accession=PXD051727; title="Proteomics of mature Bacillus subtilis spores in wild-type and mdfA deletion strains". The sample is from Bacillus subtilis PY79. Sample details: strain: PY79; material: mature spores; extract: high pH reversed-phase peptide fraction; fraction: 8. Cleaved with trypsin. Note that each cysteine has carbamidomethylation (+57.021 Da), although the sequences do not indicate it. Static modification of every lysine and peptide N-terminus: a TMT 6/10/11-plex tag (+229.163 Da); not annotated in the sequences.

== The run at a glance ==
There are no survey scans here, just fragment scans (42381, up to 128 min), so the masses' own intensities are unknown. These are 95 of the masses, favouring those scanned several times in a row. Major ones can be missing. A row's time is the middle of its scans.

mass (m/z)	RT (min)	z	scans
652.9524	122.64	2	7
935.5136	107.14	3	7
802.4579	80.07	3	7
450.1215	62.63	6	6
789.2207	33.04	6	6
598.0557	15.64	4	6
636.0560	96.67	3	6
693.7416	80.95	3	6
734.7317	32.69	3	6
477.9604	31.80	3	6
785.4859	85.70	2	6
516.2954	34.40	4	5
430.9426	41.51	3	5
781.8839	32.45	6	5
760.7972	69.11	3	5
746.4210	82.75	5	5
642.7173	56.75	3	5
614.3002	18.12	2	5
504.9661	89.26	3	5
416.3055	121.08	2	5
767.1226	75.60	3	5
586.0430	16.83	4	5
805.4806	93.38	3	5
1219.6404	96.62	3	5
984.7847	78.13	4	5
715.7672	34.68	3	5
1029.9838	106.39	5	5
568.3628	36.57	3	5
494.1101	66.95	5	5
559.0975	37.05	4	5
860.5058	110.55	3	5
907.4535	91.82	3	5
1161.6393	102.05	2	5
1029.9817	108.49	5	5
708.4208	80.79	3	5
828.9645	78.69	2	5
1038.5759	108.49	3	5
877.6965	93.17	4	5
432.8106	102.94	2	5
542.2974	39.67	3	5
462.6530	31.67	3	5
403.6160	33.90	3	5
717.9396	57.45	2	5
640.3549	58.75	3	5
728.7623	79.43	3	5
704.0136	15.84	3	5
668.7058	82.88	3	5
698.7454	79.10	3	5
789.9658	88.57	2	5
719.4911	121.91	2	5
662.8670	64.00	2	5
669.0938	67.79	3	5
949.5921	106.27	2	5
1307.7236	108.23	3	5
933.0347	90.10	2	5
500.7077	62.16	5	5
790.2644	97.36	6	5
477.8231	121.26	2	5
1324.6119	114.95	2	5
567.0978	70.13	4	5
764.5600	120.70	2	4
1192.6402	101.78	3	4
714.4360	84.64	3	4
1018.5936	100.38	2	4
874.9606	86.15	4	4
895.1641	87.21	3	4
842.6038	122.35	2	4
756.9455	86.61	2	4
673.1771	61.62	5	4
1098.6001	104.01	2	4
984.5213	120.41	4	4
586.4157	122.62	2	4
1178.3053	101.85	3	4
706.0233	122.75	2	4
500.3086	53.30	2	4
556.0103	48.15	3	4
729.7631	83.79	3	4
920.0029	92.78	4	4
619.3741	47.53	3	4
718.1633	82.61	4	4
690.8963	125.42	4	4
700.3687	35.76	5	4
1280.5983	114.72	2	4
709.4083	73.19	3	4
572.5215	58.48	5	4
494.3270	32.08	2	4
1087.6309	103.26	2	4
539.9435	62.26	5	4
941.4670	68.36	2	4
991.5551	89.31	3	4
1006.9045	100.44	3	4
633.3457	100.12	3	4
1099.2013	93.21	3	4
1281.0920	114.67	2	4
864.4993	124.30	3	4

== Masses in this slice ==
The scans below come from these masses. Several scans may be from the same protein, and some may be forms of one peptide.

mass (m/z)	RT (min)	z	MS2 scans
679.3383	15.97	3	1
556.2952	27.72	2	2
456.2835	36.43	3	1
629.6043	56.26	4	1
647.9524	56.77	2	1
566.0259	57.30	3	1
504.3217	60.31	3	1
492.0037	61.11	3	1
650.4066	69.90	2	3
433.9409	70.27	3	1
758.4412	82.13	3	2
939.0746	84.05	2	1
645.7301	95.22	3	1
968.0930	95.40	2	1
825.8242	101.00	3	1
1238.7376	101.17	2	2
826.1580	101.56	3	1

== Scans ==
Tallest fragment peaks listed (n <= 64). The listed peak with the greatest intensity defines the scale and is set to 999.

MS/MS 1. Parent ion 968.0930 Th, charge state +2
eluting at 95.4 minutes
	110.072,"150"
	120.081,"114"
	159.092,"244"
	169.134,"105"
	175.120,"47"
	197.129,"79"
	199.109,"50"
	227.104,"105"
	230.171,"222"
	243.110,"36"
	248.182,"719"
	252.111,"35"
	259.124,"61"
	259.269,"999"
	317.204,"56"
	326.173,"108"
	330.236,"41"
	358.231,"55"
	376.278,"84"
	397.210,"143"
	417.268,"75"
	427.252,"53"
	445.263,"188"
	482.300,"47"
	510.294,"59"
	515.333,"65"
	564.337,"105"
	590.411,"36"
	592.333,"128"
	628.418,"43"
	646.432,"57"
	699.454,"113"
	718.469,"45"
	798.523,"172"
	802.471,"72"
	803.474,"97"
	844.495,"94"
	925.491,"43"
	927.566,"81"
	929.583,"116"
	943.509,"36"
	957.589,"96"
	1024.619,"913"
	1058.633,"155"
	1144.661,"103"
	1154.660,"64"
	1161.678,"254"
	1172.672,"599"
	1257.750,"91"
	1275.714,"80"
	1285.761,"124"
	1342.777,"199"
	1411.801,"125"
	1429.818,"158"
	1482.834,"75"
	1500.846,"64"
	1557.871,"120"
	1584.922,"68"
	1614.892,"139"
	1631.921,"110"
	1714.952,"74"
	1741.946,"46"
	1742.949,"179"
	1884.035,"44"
Proposed peptide: SQFPLLSTIQTIK as its M+1 isotope (confidence 0.85)
Source protein: Spore germination protein KB (gerKB, P49940)
Matched peaks:
mz,ion
120.08,imm F
230.17,tag ion
317.20,b1
376.28,y1
417.27,a2
427.25,b2-H2O
445.26,b2
564.34,a3
590.41,y3
592.33,b3
718.47,y4
802.47,b5
803.47,b5 13C

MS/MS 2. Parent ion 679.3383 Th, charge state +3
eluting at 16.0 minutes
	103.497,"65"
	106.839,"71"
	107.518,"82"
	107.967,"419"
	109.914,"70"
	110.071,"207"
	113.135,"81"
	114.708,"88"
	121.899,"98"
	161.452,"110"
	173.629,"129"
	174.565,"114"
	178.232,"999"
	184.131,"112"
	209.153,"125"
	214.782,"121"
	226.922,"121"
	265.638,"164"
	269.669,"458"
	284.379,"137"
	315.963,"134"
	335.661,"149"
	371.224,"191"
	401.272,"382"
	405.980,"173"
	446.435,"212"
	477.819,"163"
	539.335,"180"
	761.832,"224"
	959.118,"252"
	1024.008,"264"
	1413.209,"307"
Proposed peptide: not identified

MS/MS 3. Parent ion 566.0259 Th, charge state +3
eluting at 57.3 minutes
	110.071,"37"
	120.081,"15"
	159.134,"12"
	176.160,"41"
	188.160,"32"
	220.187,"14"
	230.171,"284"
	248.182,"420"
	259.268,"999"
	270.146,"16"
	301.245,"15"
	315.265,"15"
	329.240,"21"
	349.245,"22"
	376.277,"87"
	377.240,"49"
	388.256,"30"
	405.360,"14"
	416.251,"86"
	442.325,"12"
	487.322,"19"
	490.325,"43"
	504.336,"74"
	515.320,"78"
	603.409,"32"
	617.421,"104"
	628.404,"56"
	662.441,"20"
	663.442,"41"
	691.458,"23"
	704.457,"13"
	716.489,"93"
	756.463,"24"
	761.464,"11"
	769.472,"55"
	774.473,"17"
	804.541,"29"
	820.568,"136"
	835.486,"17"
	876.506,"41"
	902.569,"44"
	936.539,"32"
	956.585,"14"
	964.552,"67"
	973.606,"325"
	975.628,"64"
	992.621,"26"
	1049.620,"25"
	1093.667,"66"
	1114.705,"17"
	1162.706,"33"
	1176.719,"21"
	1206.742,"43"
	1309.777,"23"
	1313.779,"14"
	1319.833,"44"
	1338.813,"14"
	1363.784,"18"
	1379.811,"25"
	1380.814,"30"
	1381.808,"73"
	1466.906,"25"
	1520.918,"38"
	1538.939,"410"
Proposed peptide: FLLTGDSKK (confidence 0.90)
Source protein: Probable phosphate butyryltransferase (yqiS, P54530)
Matched peaks:
mz,ion
120.08,imm F
230.17,tag ion
349.25,a1
376.28,y1
377.24,b1
490.33,b2
603.41,b3
704.46,b4
820.57,y3
876.51,b6
992.62,y5
1093.67,y6
1206.74,y7
1319.83,y8

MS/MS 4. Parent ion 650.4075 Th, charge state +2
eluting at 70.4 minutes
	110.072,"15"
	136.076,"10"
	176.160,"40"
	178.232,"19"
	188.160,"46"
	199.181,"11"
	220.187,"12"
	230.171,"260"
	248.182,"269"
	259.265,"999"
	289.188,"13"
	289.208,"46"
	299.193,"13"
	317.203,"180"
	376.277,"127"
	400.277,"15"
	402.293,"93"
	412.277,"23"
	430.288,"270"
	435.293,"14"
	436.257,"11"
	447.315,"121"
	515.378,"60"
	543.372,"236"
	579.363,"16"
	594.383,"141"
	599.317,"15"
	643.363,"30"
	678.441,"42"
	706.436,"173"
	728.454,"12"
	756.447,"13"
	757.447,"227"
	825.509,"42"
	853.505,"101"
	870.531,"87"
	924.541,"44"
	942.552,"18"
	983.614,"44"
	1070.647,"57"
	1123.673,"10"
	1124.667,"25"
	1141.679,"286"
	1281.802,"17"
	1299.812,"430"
Proposed peptide: SLIYFAK (confidence 0.99)
Source protein: Probable phosphate butyryltransferase (yqiS, P54530)
Matched peaks:
mz,ion
136.08,imm Y
230.17,tag ion
289.21,a1
317.20,b1
376.28,y1
402.29,a2
412.28,b2-H2O
430.29,b2
447.32,y2
515.38,a3
543.37,b3
594.38,y3
678.44,a4
706.44,b4
757.45,y4
825.51,a5
853.51,b5
870.53,y5
924.54,b6
983.61,y6
1299.81,p

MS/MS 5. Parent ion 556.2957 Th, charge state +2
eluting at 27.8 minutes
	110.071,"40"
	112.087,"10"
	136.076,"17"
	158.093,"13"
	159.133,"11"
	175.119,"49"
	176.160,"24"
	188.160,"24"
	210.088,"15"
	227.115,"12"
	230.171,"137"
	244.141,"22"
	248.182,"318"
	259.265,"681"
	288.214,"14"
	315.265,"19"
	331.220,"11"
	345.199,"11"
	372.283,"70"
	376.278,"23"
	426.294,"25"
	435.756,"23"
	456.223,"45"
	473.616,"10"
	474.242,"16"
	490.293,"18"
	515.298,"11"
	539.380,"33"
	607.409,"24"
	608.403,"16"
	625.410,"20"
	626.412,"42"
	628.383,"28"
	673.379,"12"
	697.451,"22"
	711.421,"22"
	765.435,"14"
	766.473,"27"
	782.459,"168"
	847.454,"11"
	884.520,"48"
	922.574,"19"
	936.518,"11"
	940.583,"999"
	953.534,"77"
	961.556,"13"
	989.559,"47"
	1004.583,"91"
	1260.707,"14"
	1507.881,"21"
Proposed peptide: DLTGGYTR (confidence 0.90)
Source protein: ABC-type transporter ATP-binding protein EcsA (ecsA, P55339)
Matched peaks:
mz,ion
112.09,imm R-NH3
136.08,imm Y
158.09,y1-NH3
175.12,y1
230.17,tag ion
345.20,b1
673.38,b5

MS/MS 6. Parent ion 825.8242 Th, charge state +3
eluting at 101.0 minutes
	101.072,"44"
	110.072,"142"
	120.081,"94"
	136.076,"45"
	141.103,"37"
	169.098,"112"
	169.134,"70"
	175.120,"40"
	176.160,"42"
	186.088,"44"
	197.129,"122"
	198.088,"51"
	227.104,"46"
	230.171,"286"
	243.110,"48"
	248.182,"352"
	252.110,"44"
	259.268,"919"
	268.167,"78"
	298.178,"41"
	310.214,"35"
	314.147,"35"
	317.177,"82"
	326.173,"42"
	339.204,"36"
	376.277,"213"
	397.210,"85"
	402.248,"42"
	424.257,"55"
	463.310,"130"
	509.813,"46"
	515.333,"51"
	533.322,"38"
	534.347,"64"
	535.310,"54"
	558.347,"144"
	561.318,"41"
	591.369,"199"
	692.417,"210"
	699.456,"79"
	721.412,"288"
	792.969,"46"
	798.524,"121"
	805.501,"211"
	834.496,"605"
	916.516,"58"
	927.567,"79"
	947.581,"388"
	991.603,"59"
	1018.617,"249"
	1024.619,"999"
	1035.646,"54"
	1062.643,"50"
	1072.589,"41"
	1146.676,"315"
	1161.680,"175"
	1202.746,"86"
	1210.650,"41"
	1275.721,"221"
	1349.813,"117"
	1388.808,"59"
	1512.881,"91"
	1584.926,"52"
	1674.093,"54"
Proposed peptide: SLQYLLAQPAVASVITGASK (confidence 0.99)
Source protein: Uncharacterized oxidoreductase YqkF (yqkF, P54569)
Matched peaks:
mz,ion
101.07,imm Q
136.08,imm Y
230.17,tag ion
268.17,internal PAV
339.20,internal PAVA
376.28,y1
463.31,y2
534.35,y3
558.35,b3
591.37,y4
692.42,y5
721.41,b4
805.50,y6
834.50,b5
947.58,b6
991.60,y8
1018.62,b7
1062.64,y9
1146.68,b8

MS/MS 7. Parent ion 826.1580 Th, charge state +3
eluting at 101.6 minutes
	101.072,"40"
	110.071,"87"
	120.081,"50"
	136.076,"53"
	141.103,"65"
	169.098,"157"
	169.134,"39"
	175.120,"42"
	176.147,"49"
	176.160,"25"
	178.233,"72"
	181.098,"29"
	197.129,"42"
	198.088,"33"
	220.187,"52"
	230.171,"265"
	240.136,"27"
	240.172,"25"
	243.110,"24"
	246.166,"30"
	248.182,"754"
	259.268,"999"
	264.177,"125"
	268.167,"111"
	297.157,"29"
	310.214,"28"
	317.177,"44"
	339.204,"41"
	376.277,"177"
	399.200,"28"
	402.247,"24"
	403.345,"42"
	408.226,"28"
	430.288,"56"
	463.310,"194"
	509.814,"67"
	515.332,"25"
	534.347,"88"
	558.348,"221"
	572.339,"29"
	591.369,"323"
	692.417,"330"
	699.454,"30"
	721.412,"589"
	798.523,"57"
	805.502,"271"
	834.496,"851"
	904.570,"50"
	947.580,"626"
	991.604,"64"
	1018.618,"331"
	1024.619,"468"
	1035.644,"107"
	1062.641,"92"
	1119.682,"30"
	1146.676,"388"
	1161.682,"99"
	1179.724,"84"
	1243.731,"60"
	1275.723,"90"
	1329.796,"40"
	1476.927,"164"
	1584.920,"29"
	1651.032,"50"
Proposed peptide: SLQYLLAQPAVASVITGASK as its M+1 isotope (confidence 0.99)
Source protein: Uncharacterized oxidoreductase YqkF (yqkF, P54569)
Matched peaks:
mz,ion
101.07,imm Q
136.08,imm Y
141.10,internal PA-CO
169.10,internal PA
230.17,tag ion
268.17,internal PAV
297.16,internal AQP
339.20,internal PAVA
376.28,y1
430.29,b2
463.31,y2
534.35,y3
558.35,b3
591.37,y4
692.42,y5
721.41,b4
805.50,y6
834.50,b5
904.57,y7
947.58,b6
991.60,y8
1018.62,b7
1062.64,y9
1146.68,b8
1243.73,b9
1329.80,y12

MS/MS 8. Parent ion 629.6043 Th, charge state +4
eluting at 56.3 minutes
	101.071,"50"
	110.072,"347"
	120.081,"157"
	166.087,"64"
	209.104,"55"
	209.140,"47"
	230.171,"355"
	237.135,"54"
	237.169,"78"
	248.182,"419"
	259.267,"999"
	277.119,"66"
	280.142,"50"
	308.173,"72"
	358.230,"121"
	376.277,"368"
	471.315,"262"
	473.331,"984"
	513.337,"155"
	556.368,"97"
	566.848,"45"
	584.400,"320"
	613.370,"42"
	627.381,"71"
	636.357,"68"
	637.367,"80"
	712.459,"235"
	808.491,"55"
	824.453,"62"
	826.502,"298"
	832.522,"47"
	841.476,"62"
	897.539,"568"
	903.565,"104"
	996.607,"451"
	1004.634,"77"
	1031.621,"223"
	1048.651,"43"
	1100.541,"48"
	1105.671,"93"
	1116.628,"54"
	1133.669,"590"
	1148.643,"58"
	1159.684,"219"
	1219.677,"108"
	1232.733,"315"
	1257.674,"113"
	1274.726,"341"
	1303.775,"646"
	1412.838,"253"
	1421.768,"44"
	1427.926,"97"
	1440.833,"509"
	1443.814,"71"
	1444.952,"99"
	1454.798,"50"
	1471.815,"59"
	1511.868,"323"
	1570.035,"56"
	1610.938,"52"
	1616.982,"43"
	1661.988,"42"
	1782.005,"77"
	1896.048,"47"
Proposed peptide: QILQNAVHVAHAVGNNM[Oxidation]PK (confidence 0.99)
Source protein: Probable phosphate butyryltransferase (yqiS, P54530)
Matched peaks:
mz,ion
101.07,imm Q
110.07,imm H
209.10,internal AH
209.14,internal VH-CO
230.17,tag ion
237.14,internal VH
237.17,y2^2
280.14,internal AHA
308.17,internal AVH
358.23,b1
376.28,y1
471.32,b2
473.33,y2
556.37,y3-CH4SO
584.40,b3
712.46,b4
808.49,b5-H2O
826.50,b5
841.48,y6-CH4SO
897.54,b6
996.61,b7
1105.67,a8
1133.67,b8
1148.64,y9-CH4SO
1219.68,y10-CH4SO
1232.73,b9
1303.78,b10
1412.84,a11
1440.83,b11
1511.87,b12
1610.94,b13
1782.01,b15
1896.05,b16

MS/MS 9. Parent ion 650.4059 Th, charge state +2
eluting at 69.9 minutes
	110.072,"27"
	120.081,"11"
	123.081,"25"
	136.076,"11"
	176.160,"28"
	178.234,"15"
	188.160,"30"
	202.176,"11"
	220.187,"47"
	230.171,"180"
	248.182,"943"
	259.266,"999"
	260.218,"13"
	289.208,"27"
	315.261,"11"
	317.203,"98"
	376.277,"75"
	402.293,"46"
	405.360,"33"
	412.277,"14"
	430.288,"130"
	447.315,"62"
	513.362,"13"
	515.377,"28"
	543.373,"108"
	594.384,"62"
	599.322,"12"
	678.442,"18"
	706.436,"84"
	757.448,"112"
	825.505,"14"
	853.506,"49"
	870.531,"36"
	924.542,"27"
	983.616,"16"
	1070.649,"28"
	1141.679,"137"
The same precursor as scan 4. Shared peaks include that scan's b5, b6, y1, y2, y3, y4, y5 and y6.
Proposed peptide: SLIYFAK (confidence 0.99)
Source protein: Probable phosphate butyryltransferase (yqiS, P54530)
Matched peaks:
mz,ion
120.08,imm F
136.08,imm Y
230.17,tag ion
289.21,a1
317.20,b1
376.28,y1
402.29,a2
412.28,b2-H2O
430.29,b2
447.32,y2
515.38,a3
543.37,b3
594.38,y3
678.44,a4
706.44,b4
757.45,y4
825.51,a5
853.51,b5
870.53,y5
924.54,b6
983.62,y6

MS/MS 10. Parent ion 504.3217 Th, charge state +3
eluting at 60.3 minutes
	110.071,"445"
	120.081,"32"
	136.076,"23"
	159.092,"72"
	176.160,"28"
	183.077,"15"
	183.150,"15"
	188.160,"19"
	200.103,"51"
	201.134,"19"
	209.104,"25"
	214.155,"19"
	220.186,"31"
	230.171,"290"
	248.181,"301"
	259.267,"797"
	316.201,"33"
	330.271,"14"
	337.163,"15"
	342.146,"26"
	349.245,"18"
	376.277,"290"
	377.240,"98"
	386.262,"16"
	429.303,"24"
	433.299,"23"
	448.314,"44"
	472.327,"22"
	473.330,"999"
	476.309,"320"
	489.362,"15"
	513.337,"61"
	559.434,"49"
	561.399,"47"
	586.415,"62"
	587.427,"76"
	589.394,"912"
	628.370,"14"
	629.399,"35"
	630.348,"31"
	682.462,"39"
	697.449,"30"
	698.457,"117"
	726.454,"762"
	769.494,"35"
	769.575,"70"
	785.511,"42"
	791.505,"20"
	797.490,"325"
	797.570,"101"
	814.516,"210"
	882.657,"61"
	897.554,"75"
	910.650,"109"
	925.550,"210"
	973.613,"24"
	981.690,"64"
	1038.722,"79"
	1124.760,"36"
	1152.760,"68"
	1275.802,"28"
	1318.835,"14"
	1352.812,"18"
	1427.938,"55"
Proposed peptide: FVLHAQIPK (confidence 0.99)
Source protein: ATP-dependent DNA helicase RecQ (recQ, O34748)
Matched peaks:
mz,ion
110.07,imm H
120.08,imm F
200.10,internal AQ
209.10,internal HA
230.17,tag ion
337.16,internal HAQ
349.25,a1
376.28,y1
377.24,b1
448.31,a2
473.33,y2
476.31,b2
561.40,a3
586.42,y3
589.39,b3
697.45,y4-NH3
698.46,a4
726.45,b4
769.49,a5
785.51,y5
797.49,b5
897.55,a6
925.55,b6

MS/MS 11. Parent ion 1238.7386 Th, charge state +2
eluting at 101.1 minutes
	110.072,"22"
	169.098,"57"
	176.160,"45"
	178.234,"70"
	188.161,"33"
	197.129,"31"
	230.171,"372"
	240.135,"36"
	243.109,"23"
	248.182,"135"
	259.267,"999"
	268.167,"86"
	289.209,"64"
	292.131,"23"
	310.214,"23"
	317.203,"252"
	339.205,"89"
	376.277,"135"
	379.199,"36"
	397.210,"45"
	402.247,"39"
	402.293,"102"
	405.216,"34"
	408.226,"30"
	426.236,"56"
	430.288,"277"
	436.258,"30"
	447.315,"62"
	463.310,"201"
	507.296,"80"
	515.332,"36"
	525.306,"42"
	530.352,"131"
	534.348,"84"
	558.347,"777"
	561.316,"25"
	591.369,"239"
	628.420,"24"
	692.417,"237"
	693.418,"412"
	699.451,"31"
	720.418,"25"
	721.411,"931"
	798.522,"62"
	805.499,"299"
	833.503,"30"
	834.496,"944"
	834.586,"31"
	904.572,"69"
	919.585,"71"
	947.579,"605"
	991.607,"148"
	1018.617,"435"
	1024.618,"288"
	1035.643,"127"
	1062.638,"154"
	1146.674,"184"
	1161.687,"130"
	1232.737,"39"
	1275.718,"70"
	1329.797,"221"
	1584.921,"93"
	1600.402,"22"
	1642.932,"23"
Proposed peptide: SLQYLLAQPAVASVITGASK as its M+1 isotope (confidence 0.99)
Source protein: Uncharacterized oxidoreductase YqkF (yqkF, P54569)
Matched peaks:
mz,ion
169.10,internal PA
230.17,tag ion
268.17,internal PAV
289.21,a1
292.13,internal QY
317.20,b1
339.21,internal PAVA
376.28,y1
402.29,a2
405.22,internal LQY
426.24,internal PAVAS
430.29,b2
463.31,y2
525.31,internal PAVASV
530.35,a3
534.35,y3
558.35,b3
591.37,y4
692.42,y5
693.42,a4
721.41,b4
805.50,y6
834.50,b5
904.57,y7
919.59,a6
947.58,b6
991.61,y8
1018.62,b7
1062.64,y9
1146.67,b8
1232.74,y11
1329.80,y12

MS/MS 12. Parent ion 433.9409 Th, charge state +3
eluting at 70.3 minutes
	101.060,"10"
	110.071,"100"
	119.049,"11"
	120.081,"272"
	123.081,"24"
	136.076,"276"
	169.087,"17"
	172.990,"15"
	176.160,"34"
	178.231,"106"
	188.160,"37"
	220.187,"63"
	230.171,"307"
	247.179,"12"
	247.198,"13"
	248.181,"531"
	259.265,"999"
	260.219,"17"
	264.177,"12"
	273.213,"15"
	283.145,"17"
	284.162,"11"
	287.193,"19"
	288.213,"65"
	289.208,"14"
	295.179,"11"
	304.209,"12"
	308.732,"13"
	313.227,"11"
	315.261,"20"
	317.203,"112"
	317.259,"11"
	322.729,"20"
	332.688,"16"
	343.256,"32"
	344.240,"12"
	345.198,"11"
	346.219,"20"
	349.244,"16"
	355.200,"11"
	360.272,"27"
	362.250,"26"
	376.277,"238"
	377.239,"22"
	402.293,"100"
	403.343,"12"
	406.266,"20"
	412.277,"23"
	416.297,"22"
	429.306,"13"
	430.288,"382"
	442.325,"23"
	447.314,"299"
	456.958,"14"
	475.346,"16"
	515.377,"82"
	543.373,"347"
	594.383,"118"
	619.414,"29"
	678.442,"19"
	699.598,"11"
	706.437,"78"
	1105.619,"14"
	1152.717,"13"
The same neutral mass as scan 4, in a different charge state and at about the same time. Shared peaks include that scan's b1, b2, b3, b4, y1, y2 and y3.
Proposed peptide: SLIYFAK (confidence 0.99)
Source protein: Probable phosphate butyryltransferase (yqiS, P54530)
Matched peaks:
mz,ion
120.08,imm F
136.08,imm Y
230.17,tag ion
289.21,a1
317.20,b1
376.28,y1
402.29,a2
412.28,b2-H2O
429.31,y2-H2O
430.29,b2
447.31,y2
515.38,a3
543.37,b3
594.38,y3
678.44,a4
706.44,b4

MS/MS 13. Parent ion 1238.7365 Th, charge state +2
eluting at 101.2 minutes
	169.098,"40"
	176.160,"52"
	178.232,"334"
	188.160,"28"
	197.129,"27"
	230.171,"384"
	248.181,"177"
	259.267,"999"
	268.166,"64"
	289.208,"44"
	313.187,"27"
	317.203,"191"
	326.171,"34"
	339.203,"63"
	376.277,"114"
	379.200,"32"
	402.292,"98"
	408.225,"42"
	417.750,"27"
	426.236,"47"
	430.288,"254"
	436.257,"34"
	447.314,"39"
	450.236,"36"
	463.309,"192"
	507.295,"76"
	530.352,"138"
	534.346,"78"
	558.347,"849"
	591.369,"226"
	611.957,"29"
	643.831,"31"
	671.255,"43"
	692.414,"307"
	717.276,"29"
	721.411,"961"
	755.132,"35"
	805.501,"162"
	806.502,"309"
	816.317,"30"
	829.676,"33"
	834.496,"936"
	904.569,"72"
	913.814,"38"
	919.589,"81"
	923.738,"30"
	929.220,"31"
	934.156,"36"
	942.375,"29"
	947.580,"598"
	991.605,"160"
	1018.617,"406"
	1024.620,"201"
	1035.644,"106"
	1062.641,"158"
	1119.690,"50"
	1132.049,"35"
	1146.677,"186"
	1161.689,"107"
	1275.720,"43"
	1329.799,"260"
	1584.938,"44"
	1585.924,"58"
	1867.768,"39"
Proposed peptide: SLQYLLAQPAVASVITGASK as its M+1 isotope (confidence 0.99)
Source protein: Uncharacterized oxidoreductase YqkF (yqkF, P54569)
Matched peaks:
mz,ion
169.10,internal PA
230.17,tag ion
268.17,internal PAV
289.21,a1
313.19,internal LAQ
317.20,b1
339.20,internal PAVA
376.28,y1
402.29,a2
426.24,internal PAVAS
430.29,b2
463.31,y2
530.35,a3
534.35,y3
558.35,b3
591.37,y4
692.41,y5
721.41,b4
805.50,y6
806.50,a5
834.50,b5
904.57,y7
919.59,a6
947.58,b6
991.61,y8
1018.62,b7
1062.64,y9
1146.68,b8
1329.80,y12

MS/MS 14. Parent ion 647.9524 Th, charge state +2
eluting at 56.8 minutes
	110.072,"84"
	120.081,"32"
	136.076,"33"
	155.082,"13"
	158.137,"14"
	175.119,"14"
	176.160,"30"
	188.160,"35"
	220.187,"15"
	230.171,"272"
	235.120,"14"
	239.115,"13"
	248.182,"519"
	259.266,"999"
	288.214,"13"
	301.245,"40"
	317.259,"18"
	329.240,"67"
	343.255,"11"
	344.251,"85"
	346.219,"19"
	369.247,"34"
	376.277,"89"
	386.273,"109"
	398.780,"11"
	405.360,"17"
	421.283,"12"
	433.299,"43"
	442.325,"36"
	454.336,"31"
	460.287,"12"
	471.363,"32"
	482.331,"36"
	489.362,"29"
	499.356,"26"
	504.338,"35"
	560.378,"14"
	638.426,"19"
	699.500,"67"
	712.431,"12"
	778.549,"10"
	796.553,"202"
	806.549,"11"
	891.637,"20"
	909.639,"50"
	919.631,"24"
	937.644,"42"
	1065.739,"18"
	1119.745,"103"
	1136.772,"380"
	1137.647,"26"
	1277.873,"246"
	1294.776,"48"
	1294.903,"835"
Proposed peptide: RLPPLLK (confidence 0.75) or RLPPIIK (confidence 0.15)
Mass alone cannot separate the I and L versions.
Source protein: ABC-type transporter ATP-binding protein EcsA (ecsA, P55339) (or a close relative)
Matched peaks, assuming the first:
mz,ion
230.17,tag ion
376.28,y1
386.27,b1
398.78,y5^2
471.36,a2
482.33,b2-NH3
489.36,y2
499.36,b2
699.50,y4
778.55,a5
796.55,y5
806.55,b5
891.64,a6
909.64,y6
919.63,b6
1294.90,p

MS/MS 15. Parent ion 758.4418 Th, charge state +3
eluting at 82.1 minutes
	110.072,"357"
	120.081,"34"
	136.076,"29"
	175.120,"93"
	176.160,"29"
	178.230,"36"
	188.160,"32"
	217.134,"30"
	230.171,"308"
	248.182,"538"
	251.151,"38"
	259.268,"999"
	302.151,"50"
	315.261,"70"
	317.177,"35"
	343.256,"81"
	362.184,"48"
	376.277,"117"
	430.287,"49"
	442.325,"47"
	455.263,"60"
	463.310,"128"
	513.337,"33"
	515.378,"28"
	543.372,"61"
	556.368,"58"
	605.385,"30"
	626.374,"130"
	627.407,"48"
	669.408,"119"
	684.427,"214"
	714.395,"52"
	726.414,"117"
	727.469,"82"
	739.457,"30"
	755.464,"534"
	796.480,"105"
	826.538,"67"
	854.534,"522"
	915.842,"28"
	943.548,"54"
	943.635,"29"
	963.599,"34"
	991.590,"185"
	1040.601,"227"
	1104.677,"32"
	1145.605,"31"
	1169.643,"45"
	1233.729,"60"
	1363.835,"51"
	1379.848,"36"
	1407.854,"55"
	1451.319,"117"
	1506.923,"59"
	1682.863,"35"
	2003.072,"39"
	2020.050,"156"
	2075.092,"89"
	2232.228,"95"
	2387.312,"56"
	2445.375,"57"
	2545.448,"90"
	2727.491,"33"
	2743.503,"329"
Proposed peptide: LVNAGAVHLEPFGIYSK (confidence 0.99)
Source protein: Methionine-binding lipoprotein MetQ (metQ, O32167)
Matched peaks:
mz,ion
110.07,imm H
120.08,imm F
136.08,imm Y
230.17,tag ion
251.15,internal HL
302.15,internal PFG
315.26,a1
343.26,b1
376.28,y1
442.33,b2
463.31,y2
556.37,b3
626.37,y3
627.41,b4
684.43,b5
727.47,a6
739.46,y4
755.46,b6
796.48,y5
826.54,a7
854.53,b7
943.55,y6
963.60,a8
991.59,b8
1040.60,y7
1104.68,b9
1169.64,y8
1233.73,b10

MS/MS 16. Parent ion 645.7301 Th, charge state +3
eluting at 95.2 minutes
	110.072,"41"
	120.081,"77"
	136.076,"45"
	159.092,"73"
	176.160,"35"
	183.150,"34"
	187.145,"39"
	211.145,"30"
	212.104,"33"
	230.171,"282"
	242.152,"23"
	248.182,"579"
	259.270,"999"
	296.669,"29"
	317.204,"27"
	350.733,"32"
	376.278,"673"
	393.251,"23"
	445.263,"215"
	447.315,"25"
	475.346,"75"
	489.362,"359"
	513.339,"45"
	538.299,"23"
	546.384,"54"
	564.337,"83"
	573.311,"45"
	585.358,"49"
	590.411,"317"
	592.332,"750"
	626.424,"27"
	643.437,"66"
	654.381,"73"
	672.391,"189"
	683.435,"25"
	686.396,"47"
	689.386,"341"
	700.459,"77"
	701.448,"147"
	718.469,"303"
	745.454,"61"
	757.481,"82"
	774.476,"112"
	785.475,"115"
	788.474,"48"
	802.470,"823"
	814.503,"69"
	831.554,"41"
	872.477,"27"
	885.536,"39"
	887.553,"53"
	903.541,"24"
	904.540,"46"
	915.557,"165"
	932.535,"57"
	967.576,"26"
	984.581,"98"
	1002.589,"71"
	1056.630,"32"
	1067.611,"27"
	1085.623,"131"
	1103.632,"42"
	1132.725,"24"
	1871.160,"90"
Proposed peptide: SQFPLLSTIQTIK as its M+1 isotope (confidence 0.99)
Source protein: Spore germination protein KB (gerKB, P49940)
Matched peaks:
mz,ion
120.08,imm F
183.15,internal PL-CO
211.15,internal PL
230.17,tag ion
242.15,internal IQ
317.20,b1
350.73,y4-H2O^2
376.28,y1
445.26,b2
489.36,y2
564.34,a3
590.41,y3
592.33,b3
689.39,b4
700.46,y4-H2O
701.45,y4-NH3
718.47,y4
774.48,a5
802.47,b5
831.55,y5
915.56,b6
984.58,b7-H2O
1002.59,b7
1085.62,b8-H2O
1103.63,b8
1132.73,y8

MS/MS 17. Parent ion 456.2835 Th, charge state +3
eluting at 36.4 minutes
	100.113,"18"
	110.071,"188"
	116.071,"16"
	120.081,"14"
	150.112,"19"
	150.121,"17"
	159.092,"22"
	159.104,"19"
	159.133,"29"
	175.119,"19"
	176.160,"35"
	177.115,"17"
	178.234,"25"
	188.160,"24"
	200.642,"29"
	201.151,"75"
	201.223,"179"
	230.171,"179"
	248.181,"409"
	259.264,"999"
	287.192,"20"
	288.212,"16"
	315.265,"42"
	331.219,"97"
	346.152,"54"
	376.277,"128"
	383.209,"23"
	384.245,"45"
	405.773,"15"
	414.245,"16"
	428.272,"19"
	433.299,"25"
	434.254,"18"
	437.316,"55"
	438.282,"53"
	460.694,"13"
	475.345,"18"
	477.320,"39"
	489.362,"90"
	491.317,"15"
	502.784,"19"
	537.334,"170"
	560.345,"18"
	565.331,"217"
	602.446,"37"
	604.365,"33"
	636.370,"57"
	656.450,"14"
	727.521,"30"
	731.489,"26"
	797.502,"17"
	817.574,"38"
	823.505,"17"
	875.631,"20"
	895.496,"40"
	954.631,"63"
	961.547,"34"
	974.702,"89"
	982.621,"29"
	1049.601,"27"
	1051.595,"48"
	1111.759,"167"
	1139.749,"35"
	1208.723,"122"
Proposed peptide: TPHAEILK (confidence 0.90)
Source protein: Methionine-binding lipoprotein MetQ (metQ, O32167)
Matched peaks:
mz,ion
110.07,imm H
230.17,tag ion
331.22,b1
376.28,y1
383.21,b5^2
428.27,b2
489.36,y2
537.33,a3
565.33,b3
602.45,y3
636.37,b4
731.49,y4

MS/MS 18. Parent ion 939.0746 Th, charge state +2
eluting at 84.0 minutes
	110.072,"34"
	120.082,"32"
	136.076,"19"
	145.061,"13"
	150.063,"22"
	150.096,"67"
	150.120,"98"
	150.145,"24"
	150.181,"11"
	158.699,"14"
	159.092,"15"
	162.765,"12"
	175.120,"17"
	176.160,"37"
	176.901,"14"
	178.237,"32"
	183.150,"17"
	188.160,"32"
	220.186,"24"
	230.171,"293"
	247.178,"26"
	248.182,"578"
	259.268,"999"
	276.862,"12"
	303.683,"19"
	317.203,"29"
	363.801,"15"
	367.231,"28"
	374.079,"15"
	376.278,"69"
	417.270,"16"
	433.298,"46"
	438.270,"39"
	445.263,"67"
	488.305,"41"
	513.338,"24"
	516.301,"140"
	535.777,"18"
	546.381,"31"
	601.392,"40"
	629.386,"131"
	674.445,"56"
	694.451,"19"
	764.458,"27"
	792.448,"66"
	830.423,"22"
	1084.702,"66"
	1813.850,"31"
Proposed peptide: SQALYPLSLGALGK as its M+1 isotope (confidence 0.99)
Source protein: Cytochrome P450 (cypA, O08469)
Matched peaks:
mz,ion
136.08,imm Y
230.17,tag ion
317.20,b1
376.28,y1
417.27,a2
433.30,y2
445.26,b2
488.31,a3
516.30,b3
546.38,y3
601.39,a4
629.39,b4
674.45,y5
764.46,a5
792.45,b5
1084.70,y9

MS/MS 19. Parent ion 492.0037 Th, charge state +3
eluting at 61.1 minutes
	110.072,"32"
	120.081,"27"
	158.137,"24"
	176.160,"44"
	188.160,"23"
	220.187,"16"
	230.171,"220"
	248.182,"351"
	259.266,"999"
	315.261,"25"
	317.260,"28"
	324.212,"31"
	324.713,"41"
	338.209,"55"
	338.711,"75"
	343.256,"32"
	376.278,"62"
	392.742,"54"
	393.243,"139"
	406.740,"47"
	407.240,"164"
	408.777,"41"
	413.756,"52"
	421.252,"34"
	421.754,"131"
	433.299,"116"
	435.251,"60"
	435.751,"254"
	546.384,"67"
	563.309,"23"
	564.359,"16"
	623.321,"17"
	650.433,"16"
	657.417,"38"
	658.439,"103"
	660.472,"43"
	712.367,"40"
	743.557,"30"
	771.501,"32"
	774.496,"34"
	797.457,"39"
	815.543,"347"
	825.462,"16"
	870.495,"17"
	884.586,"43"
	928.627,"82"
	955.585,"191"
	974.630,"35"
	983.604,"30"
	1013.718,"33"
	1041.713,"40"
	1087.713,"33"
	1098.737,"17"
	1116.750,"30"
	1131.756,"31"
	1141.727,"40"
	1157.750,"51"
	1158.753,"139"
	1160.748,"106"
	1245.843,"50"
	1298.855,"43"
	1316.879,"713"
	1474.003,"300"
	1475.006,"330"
Proposed peptide: LKDLIGK (confidence 0.85)
Source protein: Probable phosphate butyryltransferase (yqiS, P54530)
Matched peaks:
mz,ion
230.17,tag ion
315.26,a1
343.26,b1
376.28,y1
433.30,y2
546.38,y3
774.50,y5
815.54,b3
928.63,b4
1013.72,a5
1041.71,b5
1098.74,b6
1131.76,y6
1474.00,p
1475.01,p 13C

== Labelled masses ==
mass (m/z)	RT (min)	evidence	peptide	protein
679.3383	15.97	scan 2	unknown	-
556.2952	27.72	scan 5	DLTGGYTR	ecsA
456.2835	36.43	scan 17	TPHAEILK	metQ
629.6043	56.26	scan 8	QILQNAVHVAHAVGNNM[Oxidation]PK	yqiS
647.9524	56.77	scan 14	RLPPLLK (I or L uncertain)	ecsA (or a close relative)
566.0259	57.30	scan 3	FLLTGDSKK	yqiS
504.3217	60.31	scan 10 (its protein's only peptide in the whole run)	FVLHAQIPK	recQ (rests on one peptide)
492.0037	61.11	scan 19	LKDLIGK	yqiS
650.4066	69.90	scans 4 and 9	SLIYFAK	yqiS
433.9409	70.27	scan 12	SLIYFAK	yqiS
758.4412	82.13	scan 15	LVNAGAVHLEPFGIYSK	metQ
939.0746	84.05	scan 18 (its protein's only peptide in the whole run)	SQALYPLSLGALGK as its M+1 isotope	cypA (rests on one peptide)
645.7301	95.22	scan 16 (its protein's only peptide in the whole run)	SQFPLLSTIQTIK as its M+1 isotope	gerKB (rests on one peptide)
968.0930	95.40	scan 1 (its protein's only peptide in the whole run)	SQFPLLSTIQTIK as its M+1 isotope	gerKB (rests on one peptide)
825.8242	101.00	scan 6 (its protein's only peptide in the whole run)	SLQYLLAQPAVASVITGASK	yqkF (rests on one peptide)
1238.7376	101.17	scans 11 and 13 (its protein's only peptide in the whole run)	SLQYLLAQPAVASVITGASK as its M+1 isotope	yqkF (rests on one peptide)
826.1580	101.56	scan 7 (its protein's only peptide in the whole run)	SLQYLLAQPAVASVITGASK as its M+1 isotope	yqkF (rests on one peptide)

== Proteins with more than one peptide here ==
- Scans 3, 4, 8, 9, 12 and 19: 4 peptides of Probable phosphate butyryltransferase (yqiS, P54530). These scans cover residues 3-9, 43-51, 151-169 and 251-257 of its 299 residues.
- Scans 5 and 14: 2 peptides of ABC-type transporter ATP-binding protein EcsA (ecsA, P55339). These scans cover residues 8-15 and 114-120 of its 247 residues. 1 of the peptides could also come from a close relative.
- Scans 15 and 17: 2 peptides of Methionine-binding lipoprotein MetQ (metQ, O32167). These scans cover residues 40-47 and 103-119 of its 274 residues.